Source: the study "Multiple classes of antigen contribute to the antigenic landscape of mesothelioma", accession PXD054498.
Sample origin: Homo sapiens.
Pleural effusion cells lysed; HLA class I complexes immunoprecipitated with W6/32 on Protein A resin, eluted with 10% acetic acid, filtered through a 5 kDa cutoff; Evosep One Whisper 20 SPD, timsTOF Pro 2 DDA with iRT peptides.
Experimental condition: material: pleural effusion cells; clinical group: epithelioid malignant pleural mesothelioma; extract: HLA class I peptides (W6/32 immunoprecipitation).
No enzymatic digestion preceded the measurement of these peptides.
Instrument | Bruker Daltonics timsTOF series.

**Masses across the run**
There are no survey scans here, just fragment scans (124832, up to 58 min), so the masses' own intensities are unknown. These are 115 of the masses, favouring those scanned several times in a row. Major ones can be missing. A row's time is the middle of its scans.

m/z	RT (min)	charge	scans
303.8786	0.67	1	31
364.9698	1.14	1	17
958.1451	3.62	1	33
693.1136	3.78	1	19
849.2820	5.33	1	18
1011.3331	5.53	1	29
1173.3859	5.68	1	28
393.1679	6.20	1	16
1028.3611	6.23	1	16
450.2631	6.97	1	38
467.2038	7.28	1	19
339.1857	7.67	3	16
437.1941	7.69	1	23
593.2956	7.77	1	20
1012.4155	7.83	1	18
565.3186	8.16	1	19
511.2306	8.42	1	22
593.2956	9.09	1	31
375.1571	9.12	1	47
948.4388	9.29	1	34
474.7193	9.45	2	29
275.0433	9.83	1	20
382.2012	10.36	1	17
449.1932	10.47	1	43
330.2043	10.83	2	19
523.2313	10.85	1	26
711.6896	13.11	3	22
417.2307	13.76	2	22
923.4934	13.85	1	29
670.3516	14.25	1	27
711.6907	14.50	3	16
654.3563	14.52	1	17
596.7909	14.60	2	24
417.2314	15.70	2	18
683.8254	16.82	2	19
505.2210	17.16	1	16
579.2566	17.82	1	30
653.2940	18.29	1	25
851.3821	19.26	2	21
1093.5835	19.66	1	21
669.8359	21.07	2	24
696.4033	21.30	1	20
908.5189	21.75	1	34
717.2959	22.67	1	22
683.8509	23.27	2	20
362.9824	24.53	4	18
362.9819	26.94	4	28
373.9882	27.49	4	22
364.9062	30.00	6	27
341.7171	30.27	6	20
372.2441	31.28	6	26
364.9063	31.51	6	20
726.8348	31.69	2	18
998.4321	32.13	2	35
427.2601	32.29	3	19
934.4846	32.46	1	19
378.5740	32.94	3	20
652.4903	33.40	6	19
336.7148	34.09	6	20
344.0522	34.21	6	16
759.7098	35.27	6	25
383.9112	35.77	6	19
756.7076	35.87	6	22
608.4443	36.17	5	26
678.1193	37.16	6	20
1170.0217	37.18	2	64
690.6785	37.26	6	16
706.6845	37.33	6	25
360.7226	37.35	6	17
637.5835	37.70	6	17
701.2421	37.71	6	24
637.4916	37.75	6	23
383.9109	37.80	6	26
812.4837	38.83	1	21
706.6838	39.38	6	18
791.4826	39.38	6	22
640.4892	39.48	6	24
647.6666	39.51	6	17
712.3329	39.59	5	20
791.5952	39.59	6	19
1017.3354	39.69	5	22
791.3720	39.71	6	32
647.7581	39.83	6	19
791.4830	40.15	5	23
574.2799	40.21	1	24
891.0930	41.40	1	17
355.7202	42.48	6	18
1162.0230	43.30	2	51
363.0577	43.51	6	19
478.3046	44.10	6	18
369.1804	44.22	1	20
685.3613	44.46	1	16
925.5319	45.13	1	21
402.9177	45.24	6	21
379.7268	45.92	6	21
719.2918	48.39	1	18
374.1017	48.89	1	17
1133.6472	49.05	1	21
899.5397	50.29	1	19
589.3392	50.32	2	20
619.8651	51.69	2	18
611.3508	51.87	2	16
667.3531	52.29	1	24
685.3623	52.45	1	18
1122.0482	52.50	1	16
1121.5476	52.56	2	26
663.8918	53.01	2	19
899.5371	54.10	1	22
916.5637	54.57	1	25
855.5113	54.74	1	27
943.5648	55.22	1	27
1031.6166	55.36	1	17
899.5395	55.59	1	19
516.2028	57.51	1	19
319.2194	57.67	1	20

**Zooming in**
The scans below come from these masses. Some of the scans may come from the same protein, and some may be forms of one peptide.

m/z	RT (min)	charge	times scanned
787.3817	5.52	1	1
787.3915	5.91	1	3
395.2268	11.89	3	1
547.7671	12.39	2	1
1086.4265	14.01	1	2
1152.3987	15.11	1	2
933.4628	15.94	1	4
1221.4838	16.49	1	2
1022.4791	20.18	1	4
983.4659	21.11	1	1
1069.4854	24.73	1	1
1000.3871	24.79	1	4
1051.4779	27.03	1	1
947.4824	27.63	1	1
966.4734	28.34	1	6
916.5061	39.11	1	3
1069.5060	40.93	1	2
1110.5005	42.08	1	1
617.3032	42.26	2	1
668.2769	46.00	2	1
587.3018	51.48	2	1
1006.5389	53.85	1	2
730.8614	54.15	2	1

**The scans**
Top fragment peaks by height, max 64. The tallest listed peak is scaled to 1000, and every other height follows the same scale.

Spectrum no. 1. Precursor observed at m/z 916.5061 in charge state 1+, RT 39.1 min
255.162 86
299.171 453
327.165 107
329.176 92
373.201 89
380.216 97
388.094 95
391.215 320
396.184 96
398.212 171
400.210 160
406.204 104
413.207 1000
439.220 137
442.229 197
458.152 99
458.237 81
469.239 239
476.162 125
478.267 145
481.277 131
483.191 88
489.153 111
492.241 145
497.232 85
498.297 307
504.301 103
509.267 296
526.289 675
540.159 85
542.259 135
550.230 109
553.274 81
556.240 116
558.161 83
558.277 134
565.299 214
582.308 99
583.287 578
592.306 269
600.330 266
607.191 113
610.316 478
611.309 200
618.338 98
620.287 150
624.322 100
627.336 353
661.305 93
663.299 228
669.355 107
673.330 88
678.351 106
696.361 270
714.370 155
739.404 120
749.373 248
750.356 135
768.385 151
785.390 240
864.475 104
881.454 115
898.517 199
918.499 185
Leading candidate: NAINITSAL
Estimated confidence: 99%
Alternative assignments: none in contention
From: Epsilon-sarcoglycan (SGCE, O43556)
Annotated peaks: b3 (299.171), int(NIT) (329.176), y4-H2O (373.201), y4 (391.215), b4-NH3 (396.184), b4 (413.207), a5 (498.297), y5 (504.301), b5-NH3 (509.267), b5 (526.289), y6-H2O (600.330), b6-NH3 (610.316), b6-NH3 M+1 (611.309), y6 (618.338), b6 (627.336), b7-H2O (696.361), b7 (714.370), b8-NH3 (768.385), b8 (785.390), prec-H2O (898.517)

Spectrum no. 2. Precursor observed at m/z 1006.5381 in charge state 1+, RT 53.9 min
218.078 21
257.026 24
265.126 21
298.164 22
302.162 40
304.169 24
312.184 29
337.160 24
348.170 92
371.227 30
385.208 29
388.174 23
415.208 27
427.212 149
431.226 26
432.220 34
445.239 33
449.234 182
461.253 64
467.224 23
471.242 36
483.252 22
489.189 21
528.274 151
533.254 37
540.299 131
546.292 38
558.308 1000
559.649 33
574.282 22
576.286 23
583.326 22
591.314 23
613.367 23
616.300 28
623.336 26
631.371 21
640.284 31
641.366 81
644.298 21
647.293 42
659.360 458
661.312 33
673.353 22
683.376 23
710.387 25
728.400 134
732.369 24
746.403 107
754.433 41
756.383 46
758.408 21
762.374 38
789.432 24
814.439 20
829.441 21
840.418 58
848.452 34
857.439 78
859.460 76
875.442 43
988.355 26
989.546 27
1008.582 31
Leading candidate: FSITPLSEL
Estimated confidence: 99%
Alternative assignments: none in contention
From: Condensin complex subunit 3 (NCAPG, Q9BPX3)
Annotated peaks: int(SIT) (302.162), int(ITP) (312.184), y3 (348.170), int(PLSE) (427.212), b4-H2O (431.226), b4 (449.234), y4 (461.253), b5-H2O (528.274), y5-H2O (540.299), b5 (546.292), y5 (558.308), a6 (631.371), b6-H2O (641.366), b6 (659.360), b7-H2O (728.400), b7 (746.403), y7-H2O (754.433), b8-H2O (857.439), y8 (859.460), b8 (875.442)

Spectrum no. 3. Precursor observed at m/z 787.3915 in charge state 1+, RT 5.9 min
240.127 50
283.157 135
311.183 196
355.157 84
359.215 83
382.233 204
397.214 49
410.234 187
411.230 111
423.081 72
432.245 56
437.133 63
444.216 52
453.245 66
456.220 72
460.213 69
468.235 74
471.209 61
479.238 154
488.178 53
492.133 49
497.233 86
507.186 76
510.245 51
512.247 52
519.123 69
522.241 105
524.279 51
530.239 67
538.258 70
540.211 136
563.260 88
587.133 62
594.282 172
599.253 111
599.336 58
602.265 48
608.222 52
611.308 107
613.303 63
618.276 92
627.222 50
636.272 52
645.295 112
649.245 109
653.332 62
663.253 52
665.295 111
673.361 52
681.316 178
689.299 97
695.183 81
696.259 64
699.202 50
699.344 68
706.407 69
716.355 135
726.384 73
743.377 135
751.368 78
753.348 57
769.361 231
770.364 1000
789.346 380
Leading candidate: APAAVNSSA
Estimated confidence: 98%
Alternative assignments: none in contention
From: Poly [ADP-ribose] polymerase 1 (PARP1, P09874)
Annotated peaks: b3 (240.127), b5 (410.234), b5 M+1 (411.230), int(PAAVN) (453.245), y5-NH3 (460.213), b6 (524.279), y6-H2O (530.239), b7-NH3 (594.282), y7-NH3 (602.265), b7 (611.308), b8-NH3 (681.316), y8-NH3 (699.344), y8 (716.355), prec-H2O (769.361), prec-NH3 (770.364)

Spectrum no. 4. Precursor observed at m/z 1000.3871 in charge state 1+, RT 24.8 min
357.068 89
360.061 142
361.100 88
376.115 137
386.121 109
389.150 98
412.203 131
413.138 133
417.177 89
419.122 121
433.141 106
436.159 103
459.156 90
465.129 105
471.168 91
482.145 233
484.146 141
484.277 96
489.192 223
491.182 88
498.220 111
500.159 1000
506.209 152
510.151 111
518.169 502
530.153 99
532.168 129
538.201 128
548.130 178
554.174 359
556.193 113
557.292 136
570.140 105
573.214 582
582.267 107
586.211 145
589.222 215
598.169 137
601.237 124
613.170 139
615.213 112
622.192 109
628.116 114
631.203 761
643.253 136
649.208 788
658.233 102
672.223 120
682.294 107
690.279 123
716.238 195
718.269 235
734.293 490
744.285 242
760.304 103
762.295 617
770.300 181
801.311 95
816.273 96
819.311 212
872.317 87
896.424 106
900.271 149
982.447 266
Leading candidate: ETDGDMLGY
Estimated confidence: 99%
Alternative assignments: none in contention
From: Kinase D-interacting substrate of 220 kDa (KIDINS220, Q9ULH0)
Annotated peaks: int(GDML) (417.177), int(DGDM) (419.122), b5-H2O (500.159), b5 (518.169), b6-H2O (631.203), b6 (649.208), a7 (734.293), b7-H2O (744.285), b7 (762.295), y7 (770.300), b8-H2O (801.311), b8 (819.311)

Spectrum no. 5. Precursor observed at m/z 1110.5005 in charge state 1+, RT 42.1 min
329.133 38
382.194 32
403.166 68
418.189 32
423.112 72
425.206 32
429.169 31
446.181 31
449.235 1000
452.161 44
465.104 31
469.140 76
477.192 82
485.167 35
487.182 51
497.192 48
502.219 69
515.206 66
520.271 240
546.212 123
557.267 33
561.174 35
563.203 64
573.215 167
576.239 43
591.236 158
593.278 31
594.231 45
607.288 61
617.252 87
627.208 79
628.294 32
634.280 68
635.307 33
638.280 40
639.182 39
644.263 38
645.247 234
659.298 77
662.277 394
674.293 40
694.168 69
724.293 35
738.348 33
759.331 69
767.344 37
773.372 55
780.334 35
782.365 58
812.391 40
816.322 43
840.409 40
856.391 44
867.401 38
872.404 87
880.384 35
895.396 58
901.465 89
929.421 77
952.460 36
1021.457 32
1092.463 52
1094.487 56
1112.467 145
Leading candidate: NVDFDAPLGY
Estimated confidence: 99%
Alternative assignments: none in contention
From: Ubiquitin recognition factor in ER-associated degradation protein 1 (UFD1, Q92890)
Annotated peaks: b3 (329.133), y4 (449.235), int(VDFD) (477.192), y5 (520.271), b5-H2O (573.215), b5 (591.236), a6 (634.280), y6 (635.307), b6-H2O (644.263), b6-NH3 (645.247), b6 (662.277), b7 (759.331), y7 (782.365), b8 (872.404), b9 (929.421), prec-H2O (1092.463)

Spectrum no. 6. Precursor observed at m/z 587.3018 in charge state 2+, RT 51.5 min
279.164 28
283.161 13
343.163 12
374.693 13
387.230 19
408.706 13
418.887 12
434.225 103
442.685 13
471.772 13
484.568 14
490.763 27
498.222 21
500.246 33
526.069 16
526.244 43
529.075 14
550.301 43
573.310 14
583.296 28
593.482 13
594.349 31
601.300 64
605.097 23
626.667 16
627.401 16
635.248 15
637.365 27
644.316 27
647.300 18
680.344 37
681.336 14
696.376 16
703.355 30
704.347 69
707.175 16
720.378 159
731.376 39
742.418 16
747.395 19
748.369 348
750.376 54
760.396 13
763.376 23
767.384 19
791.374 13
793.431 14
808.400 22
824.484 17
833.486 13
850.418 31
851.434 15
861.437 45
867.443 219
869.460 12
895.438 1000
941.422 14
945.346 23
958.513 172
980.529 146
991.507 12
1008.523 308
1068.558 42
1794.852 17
Leading candidate: SQQRTFFLF
Estimated confidence: 99%
Alternative assignments: none in contention
From: Spermatogenesis-associated protein 13 (SPATA13, Q96N96)
Annotated peaks: y2 (279.164), b6++ (374.693), b4 (500.246), y4 (573.310), b5-H2O (583.296), b5 (601.300), a6 (720.378), b6 (748.369), a7 (867.443), b7 (895.438), y7 (958.513), a8 (980.529), b8-NH3 (991.507), b8 (1008.523), y8-H2O (1068.558)

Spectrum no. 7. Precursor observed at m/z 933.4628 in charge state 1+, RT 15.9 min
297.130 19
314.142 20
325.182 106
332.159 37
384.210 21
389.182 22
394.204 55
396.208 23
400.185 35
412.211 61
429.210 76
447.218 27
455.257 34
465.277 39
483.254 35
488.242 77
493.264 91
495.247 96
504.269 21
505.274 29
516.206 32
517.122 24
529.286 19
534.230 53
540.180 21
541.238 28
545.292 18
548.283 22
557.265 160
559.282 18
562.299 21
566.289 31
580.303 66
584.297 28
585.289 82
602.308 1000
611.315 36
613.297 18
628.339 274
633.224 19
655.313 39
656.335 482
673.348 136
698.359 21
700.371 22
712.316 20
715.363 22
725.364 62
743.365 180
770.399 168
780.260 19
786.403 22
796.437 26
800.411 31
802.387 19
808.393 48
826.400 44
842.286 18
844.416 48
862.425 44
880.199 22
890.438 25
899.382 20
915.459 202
Leading candidate: YPAPQVSTA
Estimated confidence: 99%
Alternative assignments: none in contention
From: Tubulin alpha-1A chain (TUBA1A, Q71U36) (or a close relative)
Annotated peaks: int(PQV) (325.182), b3 (332.159), int(PAPQ) (394.204), int(PQVS) (412.211), b4 (429.210), b5 (557.265), int(PAPQVS) (580.303), y6-H2O (584.297), y6-NH3 (585.289), y6 (602.308), a6 (628.339), b6 (656.335), y7 (673.348), a7 (715.363), b7-H2O (725.364), b7 (743.365), y8 (770.399), b8-H2O (826.400), b8 (844.416), prec-H2O (915.459)

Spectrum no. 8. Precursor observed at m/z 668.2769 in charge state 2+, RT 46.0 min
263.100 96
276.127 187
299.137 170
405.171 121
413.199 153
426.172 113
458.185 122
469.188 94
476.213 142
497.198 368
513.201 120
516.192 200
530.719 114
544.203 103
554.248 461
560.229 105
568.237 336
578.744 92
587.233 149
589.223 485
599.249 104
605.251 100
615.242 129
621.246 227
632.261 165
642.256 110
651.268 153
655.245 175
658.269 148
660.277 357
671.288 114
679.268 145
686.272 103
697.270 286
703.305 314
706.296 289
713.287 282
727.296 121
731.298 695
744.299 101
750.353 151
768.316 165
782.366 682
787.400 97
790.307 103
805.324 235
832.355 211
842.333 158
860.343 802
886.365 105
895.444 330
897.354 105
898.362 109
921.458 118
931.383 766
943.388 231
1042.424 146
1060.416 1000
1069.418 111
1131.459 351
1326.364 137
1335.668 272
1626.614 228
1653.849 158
Leading candidate: YYFDAAEAEAW
Estimated confidence: 99%
Alternative assignments: none in contention
From: Spectrin beta chain, non-erythrocytic 1 (SPTBN1, Q01082)
Annotated peaks: int(FD) (263.100), y2 (276.127), a2 (299.137), y3 (405.171), y4 (476.213), int(YFDA) (497.198), y5-H2O (587.233), b4 (589.223), y5 (605.251), a5 (632.261), b5-H2O (642.256), y6-H2O (658.269), b5 (660.277), a6 (703.305), b6-H2O (713.287), b6 (731.298), a7 (832.355), b7-H2O (842.333), b7 (860.343), b8 (931.383), b9-H2O (1042.424), b9 (1060.416), b10 (1131.459)

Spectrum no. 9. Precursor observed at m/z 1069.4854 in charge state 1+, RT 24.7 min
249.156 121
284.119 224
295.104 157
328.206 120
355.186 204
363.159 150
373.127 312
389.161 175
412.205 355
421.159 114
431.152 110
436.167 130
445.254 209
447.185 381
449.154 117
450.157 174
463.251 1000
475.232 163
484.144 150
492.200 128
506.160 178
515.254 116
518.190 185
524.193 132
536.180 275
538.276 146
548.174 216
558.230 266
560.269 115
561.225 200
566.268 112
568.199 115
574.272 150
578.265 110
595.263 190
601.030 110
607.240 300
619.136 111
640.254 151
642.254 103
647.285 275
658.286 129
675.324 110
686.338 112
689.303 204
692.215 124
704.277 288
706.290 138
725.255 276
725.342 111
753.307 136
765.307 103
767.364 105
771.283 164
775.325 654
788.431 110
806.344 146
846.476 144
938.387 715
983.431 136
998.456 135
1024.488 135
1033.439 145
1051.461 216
Leading candidate: AYQEDPAYL
Estimated confidence: 99%
Alternative assignments: none in contention
From: Hyaluronan synthase 1 (HAS1, Q92839)
Annotated peaks: int(DPA) (284.119), b3 (363.159), int(QED) (373.127), int(DPAY) (447.185), y4 (463.251), b4 (492.200), y5-H2O (560.269), y5 (578.265), b5 (607.240), y6-H2O (689.303), b6 (704.277), b7 (775.325), b8 (938.387), y8 (998.456), prec-H2O (1051.461)

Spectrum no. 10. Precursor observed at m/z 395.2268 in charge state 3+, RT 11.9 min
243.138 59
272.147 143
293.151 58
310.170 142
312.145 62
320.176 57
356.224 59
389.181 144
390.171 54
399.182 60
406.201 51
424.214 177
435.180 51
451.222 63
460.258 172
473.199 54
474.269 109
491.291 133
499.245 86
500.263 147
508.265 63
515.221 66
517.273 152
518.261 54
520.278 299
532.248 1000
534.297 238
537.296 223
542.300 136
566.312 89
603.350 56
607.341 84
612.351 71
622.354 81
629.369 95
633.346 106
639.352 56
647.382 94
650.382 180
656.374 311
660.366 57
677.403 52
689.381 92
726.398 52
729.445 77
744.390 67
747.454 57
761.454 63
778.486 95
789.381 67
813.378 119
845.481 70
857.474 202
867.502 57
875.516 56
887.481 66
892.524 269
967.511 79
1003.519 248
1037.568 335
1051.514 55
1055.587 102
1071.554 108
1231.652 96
Leading candidate: KYNKILNKY
Estimated confidence: 99%
Alternative assignments: none in contention
From: Dedicator of cytokinesis protein 2 (DOCK2, Q92608)
Annotated peaks: y2-NH3 (293.151), y2 (310.170), int(NKI) (356.224), b3-NH3 (389.181), b3 (406.201), y3 (424.214), b4-NH3 (517.273), y4-NH3 (520.278), b4 (534.297), y4 (537.296), b5-H2O (629.369), y5-NH3 (633.346), b5 (647.382), y5 (650.382), y6-NH3 (761.454), y6 (778.486), b7-NH3 (857.474), y7-NH3 (875.516), y7 (892.524), y8 (1055.587)

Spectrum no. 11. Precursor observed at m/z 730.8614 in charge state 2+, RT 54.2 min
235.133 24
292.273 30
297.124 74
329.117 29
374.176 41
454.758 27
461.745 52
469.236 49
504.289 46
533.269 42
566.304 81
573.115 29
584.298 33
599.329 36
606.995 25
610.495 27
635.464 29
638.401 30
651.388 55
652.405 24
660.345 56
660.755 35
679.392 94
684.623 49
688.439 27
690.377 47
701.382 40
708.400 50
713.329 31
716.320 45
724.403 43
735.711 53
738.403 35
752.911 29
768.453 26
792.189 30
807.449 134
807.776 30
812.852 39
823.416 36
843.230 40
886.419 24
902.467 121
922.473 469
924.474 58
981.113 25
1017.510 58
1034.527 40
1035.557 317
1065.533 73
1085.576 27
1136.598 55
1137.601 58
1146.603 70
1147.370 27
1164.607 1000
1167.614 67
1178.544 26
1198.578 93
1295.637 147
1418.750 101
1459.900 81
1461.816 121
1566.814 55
Leading candidate: VYFRIQDLEMF
Estimated confidence: 99%
Alternative assignments: none in contention
From: Interleukin-17 receptor A (IL17RA, Q96F46)
Annotated peaks: y2 (297.124), int(LEM) (374.176), b7++ (461.745), b4 (566.304), a5 (651.388), b5 (679.392), b6 (807.449), b7 (922.473), b8 (1035.557), a9 (1136.598), a9 M+1 (1137.601), b9-H2O (1146.603), b9 (1164.607), y9 (1198.578), b10 (1295.637)

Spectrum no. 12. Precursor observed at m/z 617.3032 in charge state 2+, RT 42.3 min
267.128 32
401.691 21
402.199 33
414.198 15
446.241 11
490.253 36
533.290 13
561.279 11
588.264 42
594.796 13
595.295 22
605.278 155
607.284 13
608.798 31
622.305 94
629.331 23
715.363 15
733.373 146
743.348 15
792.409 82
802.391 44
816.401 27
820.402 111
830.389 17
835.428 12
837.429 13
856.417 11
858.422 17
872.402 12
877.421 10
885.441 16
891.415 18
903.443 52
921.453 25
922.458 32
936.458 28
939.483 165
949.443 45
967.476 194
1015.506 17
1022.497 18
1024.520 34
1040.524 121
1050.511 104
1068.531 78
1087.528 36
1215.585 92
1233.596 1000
Leading candidate: RWFDKSFTF
Estimated confidence: 99%
Alternative assignments: none in contention
From: Carnitine O-palmitoyltransferase 1, liver isoform (CPT1A, P50416)
Annotated peaks: y2 (267.128), b6-NH3++ (402.199), y3 (414.198), b3 (490.253), b4-NH3 (588.264), b4 (605.278), prec-NH3++ (608.798), y5 (629.331), b5-H2O (715.363), b5 (733.373), a6 (792.409), b6-H2O (802.391), b6 (820.402), y7 (891.415), a7 (939.483), b7-H2O (949.443), b7 (967.476), a8 (1040.524), b8-H2O (1050.511), b8 (1068.531), prec (1233.596)

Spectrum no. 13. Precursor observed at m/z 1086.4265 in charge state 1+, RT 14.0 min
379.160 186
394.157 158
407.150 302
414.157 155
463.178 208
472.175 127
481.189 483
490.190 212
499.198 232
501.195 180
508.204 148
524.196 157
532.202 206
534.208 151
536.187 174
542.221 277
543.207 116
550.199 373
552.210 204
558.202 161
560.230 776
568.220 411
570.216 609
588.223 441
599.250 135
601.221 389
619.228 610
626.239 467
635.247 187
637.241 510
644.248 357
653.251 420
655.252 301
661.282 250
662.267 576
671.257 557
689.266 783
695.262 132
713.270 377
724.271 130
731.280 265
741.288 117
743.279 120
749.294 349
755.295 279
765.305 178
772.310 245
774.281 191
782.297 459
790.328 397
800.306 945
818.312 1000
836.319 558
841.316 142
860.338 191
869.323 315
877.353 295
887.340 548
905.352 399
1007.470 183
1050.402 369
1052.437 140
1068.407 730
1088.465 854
Leading candidate: YSSSYTESY
Estimated confidence: 99%
Alternative assignments: none in contention
From: Polyadenylate-binding protein-interacting protein 1 (PAIP1, Q9H074)
Annotated peaks: int(YTE) (394.157), b4-H2O (407.150), y4-H2O (481.189), y4 (499.198), a5 (560.230), b5-H2O (570.216), b5 (588.223), y5-H2O (644.248), a6 (661.282), y5 (662.267), b6-H2O (671.257), b6 (689.266), y6-H2O (731.280), y6 (749.294), a7 (790.328), b7-H2O (800.306), b7 (818.312), y7 (836.319), a8 (877.353), b8-H2O (887.340), b8 (905.352), prec-H2O (1068.407)

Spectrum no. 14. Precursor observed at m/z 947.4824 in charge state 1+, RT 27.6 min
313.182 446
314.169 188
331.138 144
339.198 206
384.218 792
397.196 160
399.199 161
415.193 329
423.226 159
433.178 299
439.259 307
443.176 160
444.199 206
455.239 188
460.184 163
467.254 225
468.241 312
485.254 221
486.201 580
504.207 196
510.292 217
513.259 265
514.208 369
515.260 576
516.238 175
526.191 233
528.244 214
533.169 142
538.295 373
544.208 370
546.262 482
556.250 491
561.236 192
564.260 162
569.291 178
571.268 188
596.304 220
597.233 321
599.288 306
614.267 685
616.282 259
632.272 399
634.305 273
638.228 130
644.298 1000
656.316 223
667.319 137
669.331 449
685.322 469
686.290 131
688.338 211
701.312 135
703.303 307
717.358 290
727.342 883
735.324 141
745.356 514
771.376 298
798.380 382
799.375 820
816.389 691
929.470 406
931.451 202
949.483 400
Leading candidate: LAQAMETAL
Estimated confidence: 99%
Alternative assignments: none in contention
From: E3 ubiquitin-protein ligase Praja-1 (PJA1, Q8NG27) (or a close relative)
Annotated peaks: b3 (313.182), int(QAM) (331.138), b4 (384.218), int(QAME) (460.184), b5 (515.260), y5-H2O (546.262), y5 (564.260), b6 (644.298), a7 (717.358), b7-H2O (727.342), b7 (745.356), b8-H2O (798.380), b8 (816.389), prec-H2O (929.470)

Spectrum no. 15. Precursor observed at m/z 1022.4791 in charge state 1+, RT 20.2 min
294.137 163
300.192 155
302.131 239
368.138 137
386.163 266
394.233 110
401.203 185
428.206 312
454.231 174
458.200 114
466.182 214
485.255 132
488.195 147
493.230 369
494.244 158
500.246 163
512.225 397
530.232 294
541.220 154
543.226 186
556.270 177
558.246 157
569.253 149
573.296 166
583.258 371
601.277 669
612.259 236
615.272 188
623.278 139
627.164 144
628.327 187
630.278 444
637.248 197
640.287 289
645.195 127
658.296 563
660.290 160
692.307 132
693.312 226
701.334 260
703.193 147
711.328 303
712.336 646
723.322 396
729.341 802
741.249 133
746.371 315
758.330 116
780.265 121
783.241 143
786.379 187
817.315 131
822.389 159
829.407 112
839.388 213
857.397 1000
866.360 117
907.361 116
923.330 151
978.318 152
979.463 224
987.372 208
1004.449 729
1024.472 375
Leading candidate: LTDAEAQQF
Estimated confidence: 99%
Alternative assignments: none in contention
From: Xylosyl- and glucuronyltransferase LARGE2 (LARGE2, Q8N3Y3)
Annotated peaks: y2 (294.137), b4 (401.203), y4 (493.230), b5-H2O (512.225), b5 (530.232), b6-H2O (583.258), b6 (601.277), y6 (693.312), a7 (701.334), b7-H2O (711.328), b7-NH3 (712.336), b7 (729.341), a8 (829.407), b8-H2O (839.388), b8 (857.397), prec-H2O (1004.449)

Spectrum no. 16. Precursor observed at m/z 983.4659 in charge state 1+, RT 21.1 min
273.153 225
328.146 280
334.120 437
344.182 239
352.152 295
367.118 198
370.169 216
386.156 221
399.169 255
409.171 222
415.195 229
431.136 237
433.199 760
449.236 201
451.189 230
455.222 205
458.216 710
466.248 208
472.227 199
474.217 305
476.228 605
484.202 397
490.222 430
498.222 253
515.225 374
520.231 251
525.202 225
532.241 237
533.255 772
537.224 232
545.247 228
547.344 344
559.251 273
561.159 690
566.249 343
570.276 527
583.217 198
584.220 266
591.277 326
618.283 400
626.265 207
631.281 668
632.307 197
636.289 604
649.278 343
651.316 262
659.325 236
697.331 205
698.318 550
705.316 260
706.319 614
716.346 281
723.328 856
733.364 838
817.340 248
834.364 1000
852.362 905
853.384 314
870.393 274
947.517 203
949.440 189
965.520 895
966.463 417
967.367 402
Leading candidate: SYTVGQSEL
Estimated confidence: 99%
Alternative assignments: none in contention
From: E3 ubiquitin-protein ligase HUWE1 (HUWE1, Q7Z6Z7)
Annotated peaks: b3 (352.152), b4-H2O (433.199), y4-H2O (458.216), y4 (476.228), b5-H2O (490.222), y5-H2O (515.225), y5 (533.255), b6-H2O (618.283), y6 (632.307), b6 (636.289), b7-H2O (705.316), b7-NH3 (706.319), y7-NH3 (716.346), b7 (723.328), y7 (733.364), b8-H2O (834.364), b8 (852.362), prec-NH3 (966.463)

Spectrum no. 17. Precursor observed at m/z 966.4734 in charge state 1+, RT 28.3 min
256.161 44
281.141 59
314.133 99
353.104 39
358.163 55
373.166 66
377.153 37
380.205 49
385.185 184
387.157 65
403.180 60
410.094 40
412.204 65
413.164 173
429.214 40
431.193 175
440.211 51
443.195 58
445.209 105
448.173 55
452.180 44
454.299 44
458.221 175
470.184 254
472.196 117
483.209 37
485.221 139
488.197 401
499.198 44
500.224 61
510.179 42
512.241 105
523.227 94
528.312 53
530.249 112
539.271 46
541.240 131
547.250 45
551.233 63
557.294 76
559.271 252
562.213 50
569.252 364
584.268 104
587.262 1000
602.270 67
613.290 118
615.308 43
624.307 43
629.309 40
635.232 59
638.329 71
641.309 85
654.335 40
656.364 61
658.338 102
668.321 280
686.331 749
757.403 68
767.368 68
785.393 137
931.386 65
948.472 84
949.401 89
Leading candidate: ESDVGVVVY
Estimated confidence: 98%
Alternative assignments: none in contention
From: Probable ATP-dependent RNA helicase DDX60-like (DDX60L, Q5H9U9)
Annotated peaks: int(VGV) (256.161), y2 (281.141), y3 (380.205), b4-H2O (413.164), b5-H2O (470.184), b5 (488.197), a6 (559.271), b6-H2O (569.252), b6 (587.262), a7 (658.338), b7-H2O (668.321), b7 (686.331), a8 (757.403), b8-H2O (767.368), b8 (785.393), prec-H2O (948.472)

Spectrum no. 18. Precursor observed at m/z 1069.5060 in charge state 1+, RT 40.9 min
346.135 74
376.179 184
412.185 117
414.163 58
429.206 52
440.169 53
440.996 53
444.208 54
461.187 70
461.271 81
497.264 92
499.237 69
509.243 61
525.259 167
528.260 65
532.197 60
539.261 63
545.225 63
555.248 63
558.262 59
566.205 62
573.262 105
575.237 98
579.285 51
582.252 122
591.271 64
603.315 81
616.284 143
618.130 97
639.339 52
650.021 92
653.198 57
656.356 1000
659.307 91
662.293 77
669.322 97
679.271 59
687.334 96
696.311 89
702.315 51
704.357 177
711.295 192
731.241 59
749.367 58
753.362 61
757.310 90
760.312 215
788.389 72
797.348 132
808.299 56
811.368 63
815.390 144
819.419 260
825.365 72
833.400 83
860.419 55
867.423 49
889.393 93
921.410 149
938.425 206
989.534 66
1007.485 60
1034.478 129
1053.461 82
Leading candidate: SYYPAENLI
Estimated confidence: 99%
Alternative assignments: none in contention
From: PHD finger protein 10 (PHF10, Q8WUB8)
Annotated peaks: int(PAEN) (412.185), b3 (414.163), int(PAENL) (525.259), b5 (582.252), y6 (656.356), b6 (711.295), y7 (819.419), b8 (938.425)

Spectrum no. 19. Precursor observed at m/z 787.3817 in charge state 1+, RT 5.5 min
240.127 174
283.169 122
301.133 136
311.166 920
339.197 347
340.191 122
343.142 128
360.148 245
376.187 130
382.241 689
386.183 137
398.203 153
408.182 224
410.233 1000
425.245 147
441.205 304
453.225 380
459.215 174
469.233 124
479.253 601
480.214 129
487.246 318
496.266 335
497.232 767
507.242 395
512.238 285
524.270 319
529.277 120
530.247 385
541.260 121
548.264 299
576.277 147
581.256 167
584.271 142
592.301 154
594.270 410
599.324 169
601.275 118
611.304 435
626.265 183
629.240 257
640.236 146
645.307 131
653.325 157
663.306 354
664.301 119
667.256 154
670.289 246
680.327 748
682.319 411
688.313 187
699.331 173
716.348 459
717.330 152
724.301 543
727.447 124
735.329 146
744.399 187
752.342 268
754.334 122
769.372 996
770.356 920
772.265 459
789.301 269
Same precursor as scan 3 and at about the same time. Shared peaks include scan 3's b3, b5, b6, b7 and y8.
Leading candidate: APAAVNSSA
Estimated confidence: 99%
Alternative assignments: none in contention
From: Poly [ADP-ribose] polymerase 1 (PARP1, P09874)
Annotated peaks: b3 (240.127), a4 (283.169), b4 (311.166), int(PAAV) (339.197), y4-H2O (360.148), a5 (382.241), b5 (410.233), y5-H2O (459.215), b6-NH3 (507.242), b6 (524.270), y6-H2O (530.247), y6 (548.264), b7-NH3 (594.270), y7-H2O (601.275), b7 (611.304), b8-H2O (680.327), y8-NH3 (699.331), y8 (716.348), prec-H2O (769.372), prec-NH3 (770.356)

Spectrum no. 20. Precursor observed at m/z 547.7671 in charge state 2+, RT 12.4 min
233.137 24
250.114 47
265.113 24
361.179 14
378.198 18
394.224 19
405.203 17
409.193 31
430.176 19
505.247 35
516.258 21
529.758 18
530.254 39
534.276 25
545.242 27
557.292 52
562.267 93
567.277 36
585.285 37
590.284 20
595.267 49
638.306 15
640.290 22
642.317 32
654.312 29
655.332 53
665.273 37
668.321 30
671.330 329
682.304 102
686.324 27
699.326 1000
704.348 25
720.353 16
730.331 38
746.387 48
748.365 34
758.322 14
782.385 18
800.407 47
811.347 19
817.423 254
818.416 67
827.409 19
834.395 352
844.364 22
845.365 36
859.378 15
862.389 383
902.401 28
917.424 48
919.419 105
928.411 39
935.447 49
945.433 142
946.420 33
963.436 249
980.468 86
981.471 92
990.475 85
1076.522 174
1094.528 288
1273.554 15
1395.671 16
Leading candidate: NYARGHYTI
Estimated confidence: 99%
Alternative assignments: none in contention
From: Tubulin alpha-1A chain (TUBA1A, Q71U36) (or a close relative)
Annotated peaks: a2 (250.114), int(YT) (265.113), y3-H2O (378.198), b4 (505.247), a5 (534.276), b5-NH3 (545.242), b5 (562.267), y5 (590.284), a6 (671.330), b6-NH3 (682.304), b6 (699.326), y6 (746.387), y7 (817.423), y7 M+1 (818.416), a7 (834.395), b7-NH3 (845.365), b7 (862.389), a8 (935.447), b8 (963.436), prec (1094.528)

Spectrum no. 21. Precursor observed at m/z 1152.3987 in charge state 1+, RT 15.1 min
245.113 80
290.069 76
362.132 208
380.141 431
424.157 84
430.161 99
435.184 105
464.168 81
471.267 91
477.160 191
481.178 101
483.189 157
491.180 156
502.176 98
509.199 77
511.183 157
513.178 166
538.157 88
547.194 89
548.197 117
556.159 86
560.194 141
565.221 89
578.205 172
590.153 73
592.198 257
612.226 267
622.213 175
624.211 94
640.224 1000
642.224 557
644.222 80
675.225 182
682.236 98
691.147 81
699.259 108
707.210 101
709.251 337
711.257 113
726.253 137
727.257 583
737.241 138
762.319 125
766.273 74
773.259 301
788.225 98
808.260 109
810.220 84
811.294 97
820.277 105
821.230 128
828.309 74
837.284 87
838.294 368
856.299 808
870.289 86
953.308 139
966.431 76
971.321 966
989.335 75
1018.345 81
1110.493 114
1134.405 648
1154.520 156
Leading candidate: YTDMESEDY
Estimated confidence: 99%
Alternative assignments: none in contention
From: E3 ubiquitin-protein ligase HUWE1 (HUWE1, Q7Z6Z7)
Annotated peaks: b3 (380.141), int(TDME) (477.160), a4 (483.189), b4 (511.183), y4 (513.178), a5 (612.226), b5-H2O (622.213), y5-H2O (624.211), b5 (640.224), y5 (642.224), a6 (699.259), b6-H2O (709.251), b6 (727.257), y6 (773.259), a7 (828.309), b7-H2O (838.294), b7 (856.299), y7-H2O (870.289), b8-H2O (953.308), b8 (971.321), y8 (989.335)

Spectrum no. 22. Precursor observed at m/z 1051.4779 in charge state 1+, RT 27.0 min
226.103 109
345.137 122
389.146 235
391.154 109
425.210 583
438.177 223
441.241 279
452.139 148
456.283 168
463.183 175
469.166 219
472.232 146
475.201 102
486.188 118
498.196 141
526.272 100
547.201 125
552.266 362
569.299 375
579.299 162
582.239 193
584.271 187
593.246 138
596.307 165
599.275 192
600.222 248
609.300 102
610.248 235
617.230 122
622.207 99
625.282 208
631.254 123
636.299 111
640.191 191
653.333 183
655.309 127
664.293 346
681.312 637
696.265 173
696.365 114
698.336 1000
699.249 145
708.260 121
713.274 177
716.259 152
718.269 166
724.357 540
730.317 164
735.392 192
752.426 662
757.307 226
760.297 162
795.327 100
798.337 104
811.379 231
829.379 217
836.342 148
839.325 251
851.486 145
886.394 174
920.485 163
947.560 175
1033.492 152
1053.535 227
Leading candidate: VINNQEMGF
Estimated confidence: 99%
Alternative assignments: none in contention
From: Spectrin beta chain, non-erythrocytic 1 (SPTBN1, Q01082)
Annotated peaks: int(QEM) (389.146), b4 (441.241), int(NNQE) (486.188), b5-NH3 (552.266), b5 (569.299), b6-NH3 (681.312), b6 (698.336), y6-NH3 (708.260), b7 (829.379), y7 (839.325), b8 (886.394)

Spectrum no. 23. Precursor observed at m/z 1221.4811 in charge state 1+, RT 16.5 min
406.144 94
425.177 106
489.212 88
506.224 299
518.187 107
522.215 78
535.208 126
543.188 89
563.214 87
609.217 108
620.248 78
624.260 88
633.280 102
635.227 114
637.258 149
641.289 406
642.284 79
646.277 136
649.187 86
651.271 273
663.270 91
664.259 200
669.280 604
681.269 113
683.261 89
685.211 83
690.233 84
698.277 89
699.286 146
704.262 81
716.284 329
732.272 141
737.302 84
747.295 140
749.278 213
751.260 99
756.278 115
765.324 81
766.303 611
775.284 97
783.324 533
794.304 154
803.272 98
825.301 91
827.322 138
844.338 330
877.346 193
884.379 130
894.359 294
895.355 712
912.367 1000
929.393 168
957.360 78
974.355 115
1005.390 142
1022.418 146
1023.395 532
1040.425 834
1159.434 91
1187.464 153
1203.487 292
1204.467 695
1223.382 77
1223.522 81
Leading candidate: FTEQYNEQY
Estimated confidence: 90%
Alternative assignments: none in contention
From: RNA-binding protein 4B (RBM4B, Q9BQ04)
Annotated peaks: b4 (506.224), int(TEQY) (522.215), y4-H2O (535.208), a5 (641.289), a5 M+1 (642.284), b5-H2O (651.271), b5 (669.280), y5-H2O (698.277), y5 (716.284), b6-H2O (765.324), b6-NH3 (766.303), b6 (783.324), y6-NH3 (827.322), y6 (844.338), a7 (884.379), b7-H2O (894.359), b7 (912.367), b8-H2O (1022.418), b8-NH3 (1023.395), b8 (1040.425), prec-H2O (1203.487), prec-NH3 (1204.467)

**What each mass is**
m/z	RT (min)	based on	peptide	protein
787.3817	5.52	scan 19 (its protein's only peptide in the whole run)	APAAVNSSA	PARP1 (rests on one peptide)
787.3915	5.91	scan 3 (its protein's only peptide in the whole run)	APAAVNSSA	PARP1 (rests on one peptide)
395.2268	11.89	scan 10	KYNKILNKY	DOCK2
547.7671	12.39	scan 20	NYARGHYTI	TUBA1A (or a close relative)
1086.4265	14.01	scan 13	YSSSYTESY	PAIP1
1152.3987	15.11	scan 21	YTDMESEDY	HUWE1
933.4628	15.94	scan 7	YPAPQVSTA	TUBA1A (or a close relative)
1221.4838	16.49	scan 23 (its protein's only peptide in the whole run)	FTEQYNEQY	RBM4B (rests on one peptide)
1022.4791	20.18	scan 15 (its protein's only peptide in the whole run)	LTDAEAQQF	LARGE2 (rests on one peptide)
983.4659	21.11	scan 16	SYTVGQSEL	HUWE1
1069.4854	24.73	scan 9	AYQEDPAYL	HAS1
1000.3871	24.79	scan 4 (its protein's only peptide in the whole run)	ETDGDMLGY	KIDINS220 (rests on one peptide)
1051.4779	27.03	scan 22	VINNQEMGF	SPTBN1
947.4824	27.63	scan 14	LAQAMETAL	PJA1 (or a close relative)
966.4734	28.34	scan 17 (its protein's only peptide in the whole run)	ESDVGVVVY	DDX60L (rests on one peptide)
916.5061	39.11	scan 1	NAINITSAL	SGCE
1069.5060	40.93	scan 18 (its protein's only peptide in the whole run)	SYYPAENLI	PHF10 (rests on one peptide)
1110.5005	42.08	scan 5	NVDFDAPLGY	UFD1
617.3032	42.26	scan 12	RWFDKSFTF	CPT1A
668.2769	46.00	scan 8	YYFDAAEAEAW	SPTBN1
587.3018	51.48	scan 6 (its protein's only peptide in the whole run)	SQQRTFFLF	SPATA13 (rests on one peptide)
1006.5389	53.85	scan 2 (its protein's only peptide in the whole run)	FSITPLSEL	NCAPG (rests on one peptide)
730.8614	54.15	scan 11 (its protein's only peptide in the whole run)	VYFRIQDLEMF	IL17RA (rests on one peptide)

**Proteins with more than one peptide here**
- Scans 7 and 20: 2 peptides of Tubulin alpha-1A chain (TUBA1A, Q71U36). These scans cover residues 102-110 and 172-180 of its 451 residues. Each could also come from a close relative.
- Scans 8 and 22: 2 peptides of Spectrin beta chain, non-erythrocytic 1 (SPTBN1, Q01082). These scans cover residues 1597-1607 and 2228-2236 of its 2364 residues.
- Scans 16 and 21: 2 peptides of E3 ubiquitin-protein ligase HUWE1 (HUWE1, Q7Z6Z7). These scans cover residues 2093-2101 and 4143-4151 of its 4374 residues.